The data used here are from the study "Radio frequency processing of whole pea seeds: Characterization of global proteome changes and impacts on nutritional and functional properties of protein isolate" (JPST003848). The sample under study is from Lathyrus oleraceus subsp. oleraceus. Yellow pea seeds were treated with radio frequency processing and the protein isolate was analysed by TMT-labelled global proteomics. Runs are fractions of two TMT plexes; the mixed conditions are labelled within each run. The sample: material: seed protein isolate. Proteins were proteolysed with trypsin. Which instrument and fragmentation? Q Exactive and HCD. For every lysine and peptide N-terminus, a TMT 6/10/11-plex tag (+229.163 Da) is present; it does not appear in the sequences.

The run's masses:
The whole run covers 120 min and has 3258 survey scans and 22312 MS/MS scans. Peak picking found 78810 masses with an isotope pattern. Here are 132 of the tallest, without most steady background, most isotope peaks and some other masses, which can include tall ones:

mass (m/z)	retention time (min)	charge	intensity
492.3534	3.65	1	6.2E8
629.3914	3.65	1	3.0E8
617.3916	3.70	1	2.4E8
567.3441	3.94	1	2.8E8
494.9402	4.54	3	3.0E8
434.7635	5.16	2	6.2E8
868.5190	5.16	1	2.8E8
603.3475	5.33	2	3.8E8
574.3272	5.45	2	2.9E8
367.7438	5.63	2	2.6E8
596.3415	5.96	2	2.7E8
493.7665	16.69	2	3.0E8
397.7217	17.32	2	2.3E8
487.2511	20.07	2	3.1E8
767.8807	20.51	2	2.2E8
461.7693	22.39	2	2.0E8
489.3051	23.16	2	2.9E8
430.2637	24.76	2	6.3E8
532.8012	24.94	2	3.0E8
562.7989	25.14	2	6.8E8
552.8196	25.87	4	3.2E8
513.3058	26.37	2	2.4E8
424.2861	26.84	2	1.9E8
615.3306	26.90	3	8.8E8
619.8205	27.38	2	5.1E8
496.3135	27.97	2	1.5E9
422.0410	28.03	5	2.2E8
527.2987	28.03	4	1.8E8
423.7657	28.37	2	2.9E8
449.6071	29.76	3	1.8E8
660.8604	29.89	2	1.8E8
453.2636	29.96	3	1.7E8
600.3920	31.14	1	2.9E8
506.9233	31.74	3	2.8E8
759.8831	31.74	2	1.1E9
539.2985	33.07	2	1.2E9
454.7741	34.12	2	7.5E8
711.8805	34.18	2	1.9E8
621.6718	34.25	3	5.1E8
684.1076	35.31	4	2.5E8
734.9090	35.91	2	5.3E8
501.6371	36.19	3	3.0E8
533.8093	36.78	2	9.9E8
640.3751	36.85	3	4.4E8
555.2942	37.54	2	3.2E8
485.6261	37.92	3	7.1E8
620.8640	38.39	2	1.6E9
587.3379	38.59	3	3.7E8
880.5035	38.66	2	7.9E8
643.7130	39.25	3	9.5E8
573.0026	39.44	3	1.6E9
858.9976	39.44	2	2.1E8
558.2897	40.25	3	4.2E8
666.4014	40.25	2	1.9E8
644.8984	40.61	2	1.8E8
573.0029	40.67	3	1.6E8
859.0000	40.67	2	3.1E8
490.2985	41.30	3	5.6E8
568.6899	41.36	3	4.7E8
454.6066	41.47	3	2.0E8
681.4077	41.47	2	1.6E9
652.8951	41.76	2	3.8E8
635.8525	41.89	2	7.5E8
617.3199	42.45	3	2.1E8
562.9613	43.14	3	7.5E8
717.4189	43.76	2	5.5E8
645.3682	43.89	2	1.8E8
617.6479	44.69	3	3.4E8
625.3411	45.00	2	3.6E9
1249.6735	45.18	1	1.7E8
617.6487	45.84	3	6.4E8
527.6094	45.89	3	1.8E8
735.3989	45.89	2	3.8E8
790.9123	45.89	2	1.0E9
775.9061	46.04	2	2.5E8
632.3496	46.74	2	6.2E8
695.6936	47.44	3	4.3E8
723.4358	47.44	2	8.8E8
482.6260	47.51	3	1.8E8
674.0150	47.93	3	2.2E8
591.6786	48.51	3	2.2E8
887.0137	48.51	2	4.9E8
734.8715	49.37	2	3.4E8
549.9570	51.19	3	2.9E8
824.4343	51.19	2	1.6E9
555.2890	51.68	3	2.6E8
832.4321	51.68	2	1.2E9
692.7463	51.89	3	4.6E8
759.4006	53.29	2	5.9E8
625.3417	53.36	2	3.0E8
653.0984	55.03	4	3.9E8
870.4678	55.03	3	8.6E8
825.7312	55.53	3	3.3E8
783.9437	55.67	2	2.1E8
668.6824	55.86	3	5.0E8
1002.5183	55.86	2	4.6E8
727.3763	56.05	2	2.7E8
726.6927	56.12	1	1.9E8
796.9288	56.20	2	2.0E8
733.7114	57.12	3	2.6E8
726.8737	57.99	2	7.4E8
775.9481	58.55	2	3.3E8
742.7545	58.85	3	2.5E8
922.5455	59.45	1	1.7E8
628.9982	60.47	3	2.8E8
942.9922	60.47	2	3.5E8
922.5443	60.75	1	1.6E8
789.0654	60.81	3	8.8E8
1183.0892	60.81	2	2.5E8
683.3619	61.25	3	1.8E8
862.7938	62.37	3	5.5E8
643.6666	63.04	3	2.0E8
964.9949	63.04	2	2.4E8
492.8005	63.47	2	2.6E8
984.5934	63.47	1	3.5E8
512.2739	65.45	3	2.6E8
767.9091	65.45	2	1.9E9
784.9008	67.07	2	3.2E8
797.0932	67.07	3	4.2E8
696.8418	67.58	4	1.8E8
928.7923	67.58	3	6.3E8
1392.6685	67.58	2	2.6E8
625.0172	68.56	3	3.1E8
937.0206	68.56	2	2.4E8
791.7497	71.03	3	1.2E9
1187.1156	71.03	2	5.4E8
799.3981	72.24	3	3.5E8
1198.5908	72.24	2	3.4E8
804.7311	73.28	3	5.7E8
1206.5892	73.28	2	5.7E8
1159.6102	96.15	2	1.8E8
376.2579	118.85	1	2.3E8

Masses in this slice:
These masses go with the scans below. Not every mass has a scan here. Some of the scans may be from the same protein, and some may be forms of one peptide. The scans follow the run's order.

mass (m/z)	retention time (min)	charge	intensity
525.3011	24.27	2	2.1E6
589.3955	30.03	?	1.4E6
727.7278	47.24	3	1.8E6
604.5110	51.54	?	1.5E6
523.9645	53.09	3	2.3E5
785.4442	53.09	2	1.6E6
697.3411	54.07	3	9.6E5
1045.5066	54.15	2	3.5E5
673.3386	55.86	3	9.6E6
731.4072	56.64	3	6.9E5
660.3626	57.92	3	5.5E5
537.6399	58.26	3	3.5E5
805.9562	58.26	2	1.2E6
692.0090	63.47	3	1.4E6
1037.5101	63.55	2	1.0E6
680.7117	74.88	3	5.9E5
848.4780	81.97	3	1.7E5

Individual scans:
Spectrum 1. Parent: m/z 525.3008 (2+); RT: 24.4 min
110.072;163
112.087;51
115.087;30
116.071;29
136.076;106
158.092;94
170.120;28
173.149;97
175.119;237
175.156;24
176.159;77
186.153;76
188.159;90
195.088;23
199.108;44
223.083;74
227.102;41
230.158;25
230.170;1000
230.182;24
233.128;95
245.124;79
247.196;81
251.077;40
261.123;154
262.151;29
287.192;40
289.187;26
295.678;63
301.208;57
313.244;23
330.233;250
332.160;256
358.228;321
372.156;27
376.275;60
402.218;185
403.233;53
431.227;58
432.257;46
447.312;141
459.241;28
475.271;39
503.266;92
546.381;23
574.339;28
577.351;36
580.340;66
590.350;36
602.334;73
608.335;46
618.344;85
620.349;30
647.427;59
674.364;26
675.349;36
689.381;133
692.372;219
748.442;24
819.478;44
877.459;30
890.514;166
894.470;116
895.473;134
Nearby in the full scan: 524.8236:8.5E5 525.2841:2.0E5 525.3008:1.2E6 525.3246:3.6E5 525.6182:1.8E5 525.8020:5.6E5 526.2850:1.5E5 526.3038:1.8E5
What each peak is: y(1) = 175.119 | y(2) = 262.151 | y(4) = 432.257 | y(6) = 692.372 | b(1) = 358.228 | b(3) = 618.344 | b(4) = 689.381 | y(1)-NH3 = 158.092 | y(2)-NH3 = 245.124 | y(6)-H2O = 674.364 | y(6)-NH3 = 675.349 | a(1) = 330.233 | a(3) = 590.350 | int(PYA) = 332.160 | int(PYAV) = 431.227 | immonium R-NH3 = 112.087 | immonium Y = 136.076 | whole tag = 230.170
Shortlist:
* QPYAVSR	almost certain
Source protein: 60S ribosomal protein L4 (KIW84_024256, A0A9D4YIW7)

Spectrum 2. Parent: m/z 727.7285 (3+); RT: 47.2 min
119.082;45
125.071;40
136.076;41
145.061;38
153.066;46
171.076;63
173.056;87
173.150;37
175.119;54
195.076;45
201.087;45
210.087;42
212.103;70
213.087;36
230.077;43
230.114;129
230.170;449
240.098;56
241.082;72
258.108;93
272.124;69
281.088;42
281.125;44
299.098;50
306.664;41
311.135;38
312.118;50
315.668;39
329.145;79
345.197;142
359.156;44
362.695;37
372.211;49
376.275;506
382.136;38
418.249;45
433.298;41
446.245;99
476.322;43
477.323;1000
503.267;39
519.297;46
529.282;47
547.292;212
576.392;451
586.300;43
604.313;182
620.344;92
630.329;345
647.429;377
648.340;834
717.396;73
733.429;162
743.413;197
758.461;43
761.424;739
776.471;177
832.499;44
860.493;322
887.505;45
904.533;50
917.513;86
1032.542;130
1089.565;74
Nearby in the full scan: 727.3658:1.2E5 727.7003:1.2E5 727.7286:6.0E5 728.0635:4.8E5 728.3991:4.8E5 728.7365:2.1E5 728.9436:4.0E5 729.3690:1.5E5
What each peak is: y(1) = 376.275 | y(2) = 477.323 | y(3) = 576.392 | y(4) = 647.429 | y(5) = 776.471 | y(6) = 904.533 | b(1) = 345.197 | b(2) = 446.245 | b(3) = 547.292 | b(4) = 648.340 | b(5) = 761.424 | b(6) = 860.493 | b(7) = 917.513 | b(8) = 1032.542 | b(9) = 1089.565 | y(5)-H2O = 758.461 | y(6)-NH3 = 887.505 | b(3)-H2O = 529.282 | b(4)-H2O = 630.329 | b(5)-H2O = 743.413 | a(2) = 418.249 | a(3) = 519.297 | a(4) = 620.344 | a(5) = 733.429 | a(6) = 832.499 | int(GS) = 145.061 | int(GD) = 173.056 | int(EA) = 201.087 | int(TQ-H2O) = 212.103 | int(GDG) = 230.077 | int(TQ) = 230.114 | int(QE-H2O) = 240.098 | int(QE) = 258.108 | int(VGD) = 272.124 | int(QEA-H2O) = 311.135 | int(QEA) = 329.145 | int(TQE) = 359.156 | whole tag = 230.170
Shortlist:
* DTTTIVGDGSTQEAVTK	almost certain
Source protein: a variant or close relative of RuBisCO large subunit-binding protein subunit beta, chloroplastic (P08927)

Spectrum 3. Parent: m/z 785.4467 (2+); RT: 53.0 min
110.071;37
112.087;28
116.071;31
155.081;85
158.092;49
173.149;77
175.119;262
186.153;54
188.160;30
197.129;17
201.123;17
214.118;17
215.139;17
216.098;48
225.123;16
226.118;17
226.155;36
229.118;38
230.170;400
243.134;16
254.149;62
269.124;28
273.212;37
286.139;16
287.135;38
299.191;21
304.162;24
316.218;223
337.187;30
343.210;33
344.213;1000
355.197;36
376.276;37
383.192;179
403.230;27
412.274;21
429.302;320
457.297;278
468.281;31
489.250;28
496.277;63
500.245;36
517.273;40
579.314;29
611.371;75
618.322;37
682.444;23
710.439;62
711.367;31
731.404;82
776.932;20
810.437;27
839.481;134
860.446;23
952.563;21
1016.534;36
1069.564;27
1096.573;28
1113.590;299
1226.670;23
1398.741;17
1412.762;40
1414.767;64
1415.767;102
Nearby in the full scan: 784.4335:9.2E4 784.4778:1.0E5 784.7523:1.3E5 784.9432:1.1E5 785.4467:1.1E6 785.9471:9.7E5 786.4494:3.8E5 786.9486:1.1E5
What each peak is: y(1) = 175.119 | y(2) = 304.162 | y(3) = 403.230 | y(4) = 517.273 | y(5) = 618.322 | y(6) = 731.404 | y(7) = 860.446 | y(9) = 1016.534 | y(10) = 1113.590 | y(11) = 1226.670 | b(1) = 344.213 | b(2) = 457.297 | b(4) = 611.371 | b(5) = 710.439 | b(6) = 839.481 | b(7) = 952.563 | y(1)-NH3 = 158.092 | y(2)-NH3 = 287.135 | y(4)-NH3 = 500.245 | a(1) = 316.218 | a(2) = 429.302 | a(5) = 682.444 | precursor-NH3++ = 776.932 | int(PG) = 155.081 | int(IT-H2O) = 197.129 | int(VE-CO) = 201.123 | int(NV) = 214.118 | int(IT) = 215.139 | int(TN) = 216.098 | int(EI-H2O) = 225.123 | int(VE) = 229.118 | int(EI) = 243.134 | int(PGV) = 254.149 | int(GVE) = 286.139 | int(PGVE) = 383.192 | int(PGVEI) = 496.277 | immonium R-NH3 = 112.087 | whole tag = 230.170
Shortlist:
* NIPGVEITNVER	almost certain
Source protein: 60S ribosomal protein L4 (KIW84_024256, A0A9D4YIW7)

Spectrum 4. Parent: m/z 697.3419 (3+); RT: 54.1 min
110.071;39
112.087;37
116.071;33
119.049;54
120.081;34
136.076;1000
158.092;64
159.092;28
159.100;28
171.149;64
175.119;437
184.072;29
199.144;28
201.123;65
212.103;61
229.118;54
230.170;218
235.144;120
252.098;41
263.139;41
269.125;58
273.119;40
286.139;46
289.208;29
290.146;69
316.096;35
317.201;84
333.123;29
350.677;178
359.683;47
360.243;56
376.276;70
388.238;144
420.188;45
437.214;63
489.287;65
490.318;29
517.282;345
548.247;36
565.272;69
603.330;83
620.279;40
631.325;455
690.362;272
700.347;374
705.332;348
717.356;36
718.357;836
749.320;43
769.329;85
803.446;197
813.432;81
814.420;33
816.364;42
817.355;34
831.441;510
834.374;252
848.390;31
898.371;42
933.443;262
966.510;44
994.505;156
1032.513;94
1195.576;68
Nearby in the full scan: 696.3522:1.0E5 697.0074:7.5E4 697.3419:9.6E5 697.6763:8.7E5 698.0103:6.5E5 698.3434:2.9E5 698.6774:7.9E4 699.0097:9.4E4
What each peak is: y(1) = 175.119 | y(2) = 290.146 | y(3) = 437.214 | y(4) = 565.272 | y(6) = 769.329 | y(7) = 898.371 | b(1) = 317.201 | b(2) = 388.238 | b(3) = 517.282 | b(4) = 631.325 | b(5) = 718.357 | b(6) = 831.441 | b(7) = 994.505 | y(1)-NH3 = 158.092 | y(2)-NH3 = 273.119 | y(3)-NH3 = 420.188 | y(4)-NH3 = 548.247 | y(6)-CH4SO = 705.332 | y(7)-CH4SO = 834.374 | y(8)-CH4SO = 933.443 | y(9)-CH4SO = 1032.513 | y(10)-CH4SO = 1195.576 | b(5)-H2O = 700.347 | b(6)-H2O = 813.432 | b(6)-NH3 = 814.420 | a(1) = 289.208 | a(2) = 360.243 | a(3) = 489.287 | a(4) = 603.330 | a(5) = 690.362 | a(6) = 803.446 | a(7) = 966.510 | int(VV-CO) = 171.149 | int(VV) = 199.144 | int(SL) = 201.123 | int(VE) = 229.118 | int(YV-CO) = 235.144 | int(YV) = 263.139 | int(VEG) = 286.139 | int(GM(ox)Q) = 333.123 | immonium R-NH3 = 112.087 | immonium F = 120.081 | immonium Y = 136.076 | whole tag = 230.170
Shortlist:
* SAENSLYVVEGM(ox)QFDR	almost certain
Source protein: RuBisCO large subunit-binding protein subunit beta, chloroplastic (P08927)

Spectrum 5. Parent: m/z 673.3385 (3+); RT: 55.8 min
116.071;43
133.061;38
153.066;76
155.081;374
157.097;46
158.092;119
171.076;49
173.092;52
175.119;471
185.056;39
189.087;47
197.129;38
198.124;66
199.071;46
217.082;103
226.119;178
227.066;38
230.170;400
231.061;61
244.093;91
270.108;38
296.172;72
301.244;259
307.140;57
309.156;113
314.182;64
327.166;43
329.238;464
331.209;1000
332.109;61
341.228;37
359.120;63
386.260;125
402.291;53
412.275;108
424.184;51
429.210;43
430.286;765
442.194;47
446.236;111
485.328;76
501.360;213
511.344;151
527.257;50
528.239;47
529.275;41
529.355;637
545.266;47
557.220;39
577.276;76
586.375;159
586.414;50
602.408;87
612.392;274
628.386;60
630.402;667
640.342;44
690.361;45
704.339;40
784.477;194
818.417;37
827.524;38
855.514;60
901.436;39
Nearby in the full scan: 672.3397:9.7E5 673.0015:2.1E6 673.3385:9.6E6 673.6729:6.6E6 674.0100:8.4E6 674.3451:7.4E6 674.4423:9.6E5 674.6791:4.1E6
What each peak is: none
Shortlist: no confident match

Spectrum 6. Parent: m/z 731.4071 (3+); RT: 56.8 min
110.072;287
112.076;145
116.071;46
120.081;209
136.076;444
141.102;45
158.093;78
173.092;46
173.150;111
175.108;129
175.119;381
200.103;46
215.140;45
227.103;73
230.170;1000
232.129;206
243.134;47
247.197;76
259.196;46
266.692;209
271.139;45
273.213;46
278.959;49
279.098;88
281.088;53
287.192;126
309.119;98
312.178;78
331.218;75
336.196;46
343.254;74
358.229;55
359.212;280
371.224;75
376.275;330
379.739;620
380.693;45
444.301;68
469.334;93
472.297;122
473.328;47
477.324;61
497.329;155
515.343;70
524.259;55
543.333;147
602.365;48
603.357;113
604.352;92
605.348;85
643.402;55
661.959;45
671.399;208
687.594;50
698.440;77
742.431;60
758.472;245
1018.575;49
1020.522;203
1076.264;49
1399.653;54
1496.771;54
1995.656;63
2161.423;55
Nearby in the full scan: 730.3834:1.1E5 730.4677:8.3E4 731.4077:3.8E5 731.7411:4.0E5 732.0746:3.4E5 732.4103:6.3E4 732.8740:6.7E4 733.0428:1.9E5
What each peak is: y(1) = 175.119 | y(2)++ = 266.692 | y(4) = 758.472 | y(4)++ = 379.739 | b(1) = 359.212 | b(2) = 472.297 | b(3) = 543.333 | b(4) = 671.399 | b(5) = 742.431 | b(7) = 1020.522 | y(1)-NH3 = 158.093 | y(3)-H2O = 643.402 | y(4)-NH3++ = 371.224 | a(2) = 444.301 | a(3) = 515.343 | int(AQ) = 200.103 | int(PE) = 227.103 | int(AQA) = 271.139 | int(YD) = 279.098 | immonium Y = 136.076 | whole tag = 230.170
Shortlist:
* ELAQAYDVLSDPEKR	almost certain
Source protein: Uncharacterized protein (KIW84_075518, A0A9D4VVK0)

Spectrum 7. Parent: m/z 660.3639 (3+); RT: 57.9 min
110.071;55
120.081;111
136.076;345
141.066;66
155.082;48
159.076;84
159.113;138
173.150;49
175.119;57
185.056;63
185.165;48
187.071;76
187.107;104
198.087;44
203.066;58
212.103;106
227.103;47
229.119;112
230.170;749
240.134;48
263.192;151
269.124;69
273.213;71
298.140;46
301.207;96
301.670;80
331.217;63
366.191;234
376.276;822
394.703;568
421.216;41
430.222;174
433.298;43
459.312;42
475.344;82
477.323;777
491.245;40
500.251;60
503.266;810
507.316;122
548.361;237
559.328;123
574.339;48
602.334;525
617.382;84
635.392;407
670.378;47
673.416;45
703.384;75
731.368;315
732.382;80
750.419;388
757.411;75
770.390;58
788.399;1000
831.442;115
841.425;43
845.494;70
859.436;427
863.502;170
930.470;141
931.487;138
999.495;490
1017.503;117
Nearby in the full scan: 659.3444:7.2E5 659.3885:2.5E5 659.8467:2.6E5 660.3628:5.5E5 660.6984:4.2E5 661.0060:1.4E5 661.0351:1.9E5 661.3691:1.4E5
What each peak is: y(1) = 376.276 | y(2) = 477.323 | y(3) = 548.361 | y(4) = 635.392 | y(5) = 750.419 | y(6) = 863.502 | b(1) = 301.207 | b(3) = 503.266 | b(4) = 602.334 | b(6) = 788.399 | b(7) = 859.436 | b(8) = 930.470 | b(9) = 1017.503 | y(2)-H2O = 459.312 | y(4)-H2O = 617.382 | y(6)-H2O = 845.494 | b(6)-H2O = 770.390 | b(7)-H2O = 841.425 | b(9)-H2O = 999.495 | a(1) = 273.213 | a(4) = 574.339 | a(7) = 831.442 | int(AS-H2O) = 141.066 | int(AS) = 159.076 | int(SV-CO) = 159.113 | int(SD-H2O) = 185.056 | int(EG) = 187.071 | int(SV) = 187.107 | int(SD) = 203.066 | int(VE) = 229.119 | whole tag = 230.170
Shortlist:
* ASDVEGAASVLDSATK	almost certain
Source protein: Signal recognition particle subunit SRP72 (KIW84_072006, A0A9D4VM97)

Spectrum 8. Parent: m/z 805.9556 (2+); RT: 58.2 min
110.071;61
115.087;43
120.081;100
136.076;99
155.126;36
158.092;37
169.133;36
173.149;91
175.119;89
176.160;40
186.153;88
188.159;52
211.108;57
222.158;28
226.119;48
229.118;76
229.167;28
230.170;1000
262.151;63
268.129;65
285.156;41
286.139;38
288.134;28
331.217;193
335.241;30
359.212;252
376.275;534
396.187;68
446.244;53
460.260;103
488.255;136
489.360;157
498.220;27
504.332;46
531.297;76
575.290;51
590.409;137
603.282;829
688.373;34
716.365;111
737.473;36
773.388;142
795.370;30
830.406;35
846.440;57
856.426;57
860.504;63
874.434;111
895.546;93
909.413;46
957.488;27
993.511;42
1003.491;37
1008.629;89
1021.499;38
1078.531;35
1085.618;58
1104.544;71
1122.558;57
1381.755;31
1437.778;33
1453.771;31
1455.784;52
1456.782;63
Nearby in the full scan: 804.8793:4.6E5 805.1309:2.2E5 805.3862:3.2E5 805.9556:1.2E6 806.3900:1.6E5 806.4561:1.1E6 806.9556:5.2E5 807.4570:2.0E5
What each peak is: y(1) = 376.275 | y(2) = 489.360 | y(3) = 590.409 | y(4) = 737.473 | y(6) = 895.546 | y(7) = 1008.629 | b(1) = 359.212 | b(2) = 488.255 | b(3) = 603.282 | b(4) = 716.365 | b(5) = 773.388 | b(6) = 874.434 | b(7) = 1021.499 | b(8) = 1122.558 | b(6)-H2O = 856.426 | b(7)-H2O = 1003.491 | b(8)-H2O = 1104.544 | a(1) = 331.217 | a(2) = 460.260 | a(3) = 575.290 | a(4) = 688.373 | a(6) = 846.440 | a(7) = 993.511 | int(DI) = 229.118 | int(DIG) = 286.139 | immonium F = 120.081 | whole tag = 230.170
Shortlist:
* EEDIGTFTIK	almost certain
Source protein: Phenylcoumaran benzylic ether reductase Betv6 (KIW84_024590, A0A9D5BCX8)

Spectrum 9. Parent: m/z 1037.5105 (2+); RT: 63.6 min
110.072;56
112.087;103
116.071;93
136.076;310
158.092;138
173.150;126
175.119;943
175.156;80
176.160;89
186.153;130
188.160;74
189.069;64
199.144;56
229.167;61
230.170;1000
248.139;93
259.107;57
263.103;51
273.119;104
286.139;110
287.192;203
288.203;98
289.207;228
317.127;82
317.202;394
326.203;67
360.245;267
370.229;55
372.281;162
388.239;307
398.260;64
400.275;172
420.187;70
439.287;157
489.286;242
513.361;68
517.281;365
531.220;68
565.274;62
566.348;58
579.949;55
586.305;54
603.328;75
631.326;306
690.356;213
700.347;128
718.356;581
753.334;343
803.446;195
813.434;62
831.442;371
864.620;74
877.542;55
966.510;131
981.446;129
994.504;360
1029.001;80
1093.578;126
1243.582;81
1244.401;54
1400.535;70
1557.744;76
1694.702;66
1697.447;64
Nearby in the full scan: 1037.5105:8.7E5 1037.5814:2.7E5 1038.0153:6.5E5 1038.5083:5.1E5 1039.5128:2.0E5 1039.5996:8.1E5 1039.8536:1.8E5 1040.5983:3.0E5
Relative to scan 4, the neutral mass is about 16.00 Da lighter. Recurring here: scan 4's b(2), b(3), b(4), b(5), b(6), b(7), y(1) and y(4). Moved by the same mass: scan 4's y(6) to 753.334.
What each peak is: y(1) = 175.119 | y(4) = 565.274 | y(6) = 753.334 | y(8) = 981.446 | y(10) = 1243.582 | y(13) = 1557.744 | b(1) = 317.202 | b(2) = 388.239 | b(3) = 517.281 | b(4) = 631.326 | b(5) = 718.356 | b(6) = 831.442 | b(7) = 994.504 | b(8) = 1093.578 | y(1)-NH3 = 158.092 | y(2)-NH3 = 273.119 | y(3)-NH3 = 420.187 | b(2)-H2O = 370.229 | b(5)-H2O = 700.347 | b(6)-H2O = 813.434 | a(1) = 289.207 | a(2) = 360.245 | a(3) = 489.286 | a(4) = 603.328 | a(6) = 803.446 | a(7) = 966.510 | precursor-NH3++ = 1029.001 | int(GM) = 189.069 | int(VV) = 199.144 | int(FD) = 263.103 | int(VEG) = 286.139 | int(GMQ) = 317.127 | immonium R-NH3 = 112.087 | immonium Y = 136.076 | whole tag = 230.170
Shortlist:
* SAENSLYVVEGMQFDR	almost certain
Source protein: RuBisCO large subunit-binding protein subunit beta, chloroplastic (P08927)

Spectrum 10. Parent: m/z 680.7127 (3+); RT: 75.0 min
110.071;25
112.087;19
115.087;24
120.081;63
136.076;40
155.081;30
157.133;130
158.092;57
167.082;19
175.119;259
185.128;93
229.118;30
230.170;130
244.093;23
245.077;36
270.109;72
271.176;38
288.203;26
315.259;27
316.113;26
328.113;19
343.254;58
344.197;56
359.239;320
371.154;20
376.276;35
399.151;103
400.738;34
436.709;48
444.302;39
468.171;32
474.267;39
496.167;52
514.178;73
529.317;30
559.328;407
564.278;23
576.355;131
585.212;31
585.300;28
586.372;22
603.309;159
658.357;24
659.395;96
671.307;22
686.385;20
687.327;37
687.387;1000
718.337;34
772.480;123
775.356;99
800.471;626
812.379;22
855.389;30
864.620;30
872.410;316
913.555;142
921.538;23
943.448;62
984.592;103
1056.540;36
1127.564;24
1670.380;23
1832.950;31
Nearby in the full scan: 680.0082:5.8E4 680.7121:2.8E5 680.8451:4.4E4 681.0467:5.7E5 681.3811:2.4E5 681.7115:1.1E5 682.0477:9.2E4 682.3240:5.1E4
What each peak is: y(1) = 175.119 | y(2) = 288.203 | y(3) = 359.239 | y(4) = 474.267 | y(5) = 603.309 | y(6) = 718.337 | y(7) = 775.356 | y(8) = 872.410 | y(8)++ = 436.709 | y(9) = 943.448 | y(10) = 1056.540 | y(11) = 1127.564 | b(1) = 343.254 | b(2) = 444.302 | b(3) = 559.328 | b(4) = 687.387 | b(5) = 800.471 | b(6) = 913.555 | b(7) = 984.592 | y(1)-NH3 = 158.092 | y(2)-NH3 = 271.176 | y(5)-H2O = 585.300 | y(8)-NH3 = 855.389 | a(1) = 315.259 | a(4) = 659.395 | a(5) = 772.480 | int(PG) = 155.081 | int(LA-CO) = 157.133 | int(LA) = 185.128 | int(DQ) = 244.093 | int(DE) = 245.077 | int(PGD) = 270.109 | int(EDA) = 316.113 | int(PGDE) = 399.151 | int(PGDED) = 514.178 | int(PGDEDA) = 585.212 | immonium R-NH3 = 112.087 | whole tag = 230.170
Shortlist:
* LTDQILAIAPGDEDALR	almost certain
Source protein: Signal recognition particle subunit SRP72 (KIW84_072006, A0A9D4VM97)

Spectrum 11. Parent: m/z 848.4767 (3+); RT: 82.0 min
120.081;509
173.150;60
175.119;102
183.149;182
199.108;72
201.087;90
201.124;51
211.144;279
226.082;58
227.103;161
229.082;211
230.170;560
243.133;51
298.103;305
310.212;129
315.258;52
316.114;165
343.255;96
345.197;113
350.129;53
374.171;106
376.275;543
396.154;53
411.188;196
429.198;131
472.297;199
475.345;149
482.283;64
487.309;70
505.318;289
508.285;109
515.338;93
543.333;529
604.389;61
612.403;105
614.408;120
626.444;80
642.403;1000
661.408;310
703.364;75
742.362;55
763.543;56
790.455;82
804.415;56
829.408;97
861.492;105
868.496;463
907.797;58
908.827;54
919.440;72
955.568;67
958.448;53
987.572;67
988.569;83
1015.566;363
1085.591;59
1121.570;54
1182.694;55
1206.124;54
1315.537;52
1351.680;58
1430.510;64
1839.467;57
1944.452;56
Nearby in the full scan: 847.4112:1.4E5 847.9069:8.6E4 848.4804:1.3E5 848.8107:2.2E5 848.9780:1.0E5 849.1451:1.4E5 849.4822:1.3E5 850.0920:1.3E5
What each peak is: y(1) = 376.275 | y(2) = 505.318 | y(3) = 604.389 | y(4) = 661.408 | y(5) = 790.455 | y(6) = 861.492 | b(1) = 343.255 | b(2) = 472.297 | b(3) = 543.333 | b(4) = 642.403 | b(6) = 868.496 | b(7) = 1015.566 | y(2)-H2O = 487.309 | a(1) = 315.258 | a(3) = 515.338 | a(4) = 614.408 | a(7) = 987.572 | int(PL-CO) = 183.149 | int(PE-CO) = 199.108 | int(EA) = 201.087 | int(PL) = 211.144 | int(PE) = 227.103 | int(PLV) = 310.212 | int(PEF) = 374.171 | immonium F = 120.081 | whole tag = 230.170 | a(7) isotope = 988.569
Shortlist:
* IEAVPEFPLVVGDSAEGVEK	almost certain
Source protein: a variant or close relative of 60S ribosomal protein L4 (KIW84_024256, A0A9D4YIW7)

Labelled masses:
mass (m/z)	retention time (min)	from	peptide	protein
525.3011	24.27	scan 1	QPYAVSR	60S ribosomal protein L4 (A0A9D4YIW7)
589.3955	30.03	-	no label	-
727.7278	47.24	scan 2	DTTTIVGDGSTQEAVTK	a variant or close relative of RuBisCO large subunit-binding protein subunit beta, chloroplastic (P08927)
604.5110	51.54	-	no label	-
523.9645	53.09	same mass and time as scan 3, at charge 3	NIPGVEITNVER	60S ribosomal protein L4 (A0A9D4YIW7)
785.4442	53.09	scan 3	NIPGVEITNVER	60S ribosomal protein L4 (A0A9D4YIW7)
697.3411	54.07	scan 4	SAENSLYVVEGM(ox)QFDR	RuBisCO large subunit-binding protein subunit beta, chloroplastic (P08927)
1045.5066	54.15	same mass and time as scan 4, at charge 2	SAENSLYVVEGM(ox)QFDR	RuBisCO large subunit-binding protein subunit beta, chloroplastic (P08927)
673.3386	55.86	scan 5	no label	-
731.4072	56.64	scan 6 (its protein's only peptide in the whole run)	ELAQAYDVLSDPEKR	Uncharacterized protein (A0A9D4VVK0) (rests on one peptide)
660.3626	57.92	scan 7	ASDVEGAASVLDSATK	Signal recognition particle subunit SRP72 (A0A9D4VM97)
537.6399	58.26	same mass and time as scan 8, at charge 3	EEDIGTFTIK	Phenylcoumaran benzylic ether reductase Betv6 (A0A9D5BCX8)
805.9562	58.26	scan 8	EEDIGTFTIK	Phenylcoumaran benzylic ether reductase Betv6 (A0A9D5BCX8)
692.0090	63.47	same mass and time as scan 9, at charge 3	SAENSLYVVEGMQFDR	RuBisCO large subunit-binding protein subunit beta, chloroplastic (P08927)
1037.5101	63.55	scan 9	SAENSLYVVEGMQFDR	RuBisCO large subunit-binding protein subunit beta, chloroplastic (P08927)
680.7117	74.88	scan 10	LTDQILAIAPGDEDALR	Signal recognition particle subunit SRP72 (A0A9D4VM97)
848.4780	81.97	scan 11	IEAVPEFPLVVGDSAEGVEK	a variant or close relative of 60S ribosomal protein L4 (A0A9D4YIW7)

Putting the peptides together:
- Scans 1, 3 and 11: 3 peptides of 60S ribosomal protein L4 (KIW84_024256, A0A9D4YIW7) or of its close relatives.
- Scans 2, 4 and 9: 2 peptides of RuBisCO large subunit-binding protein subunit beta, chloroplastic (P08927) or of its close relatives.
- Scans 7 and 10: 2 peptides of Signal recognition particle subunit SRP72 (KIW84_072006, A0A9D4VM97). These scans cover residues 40-56 and 430-445 of its 669 residues.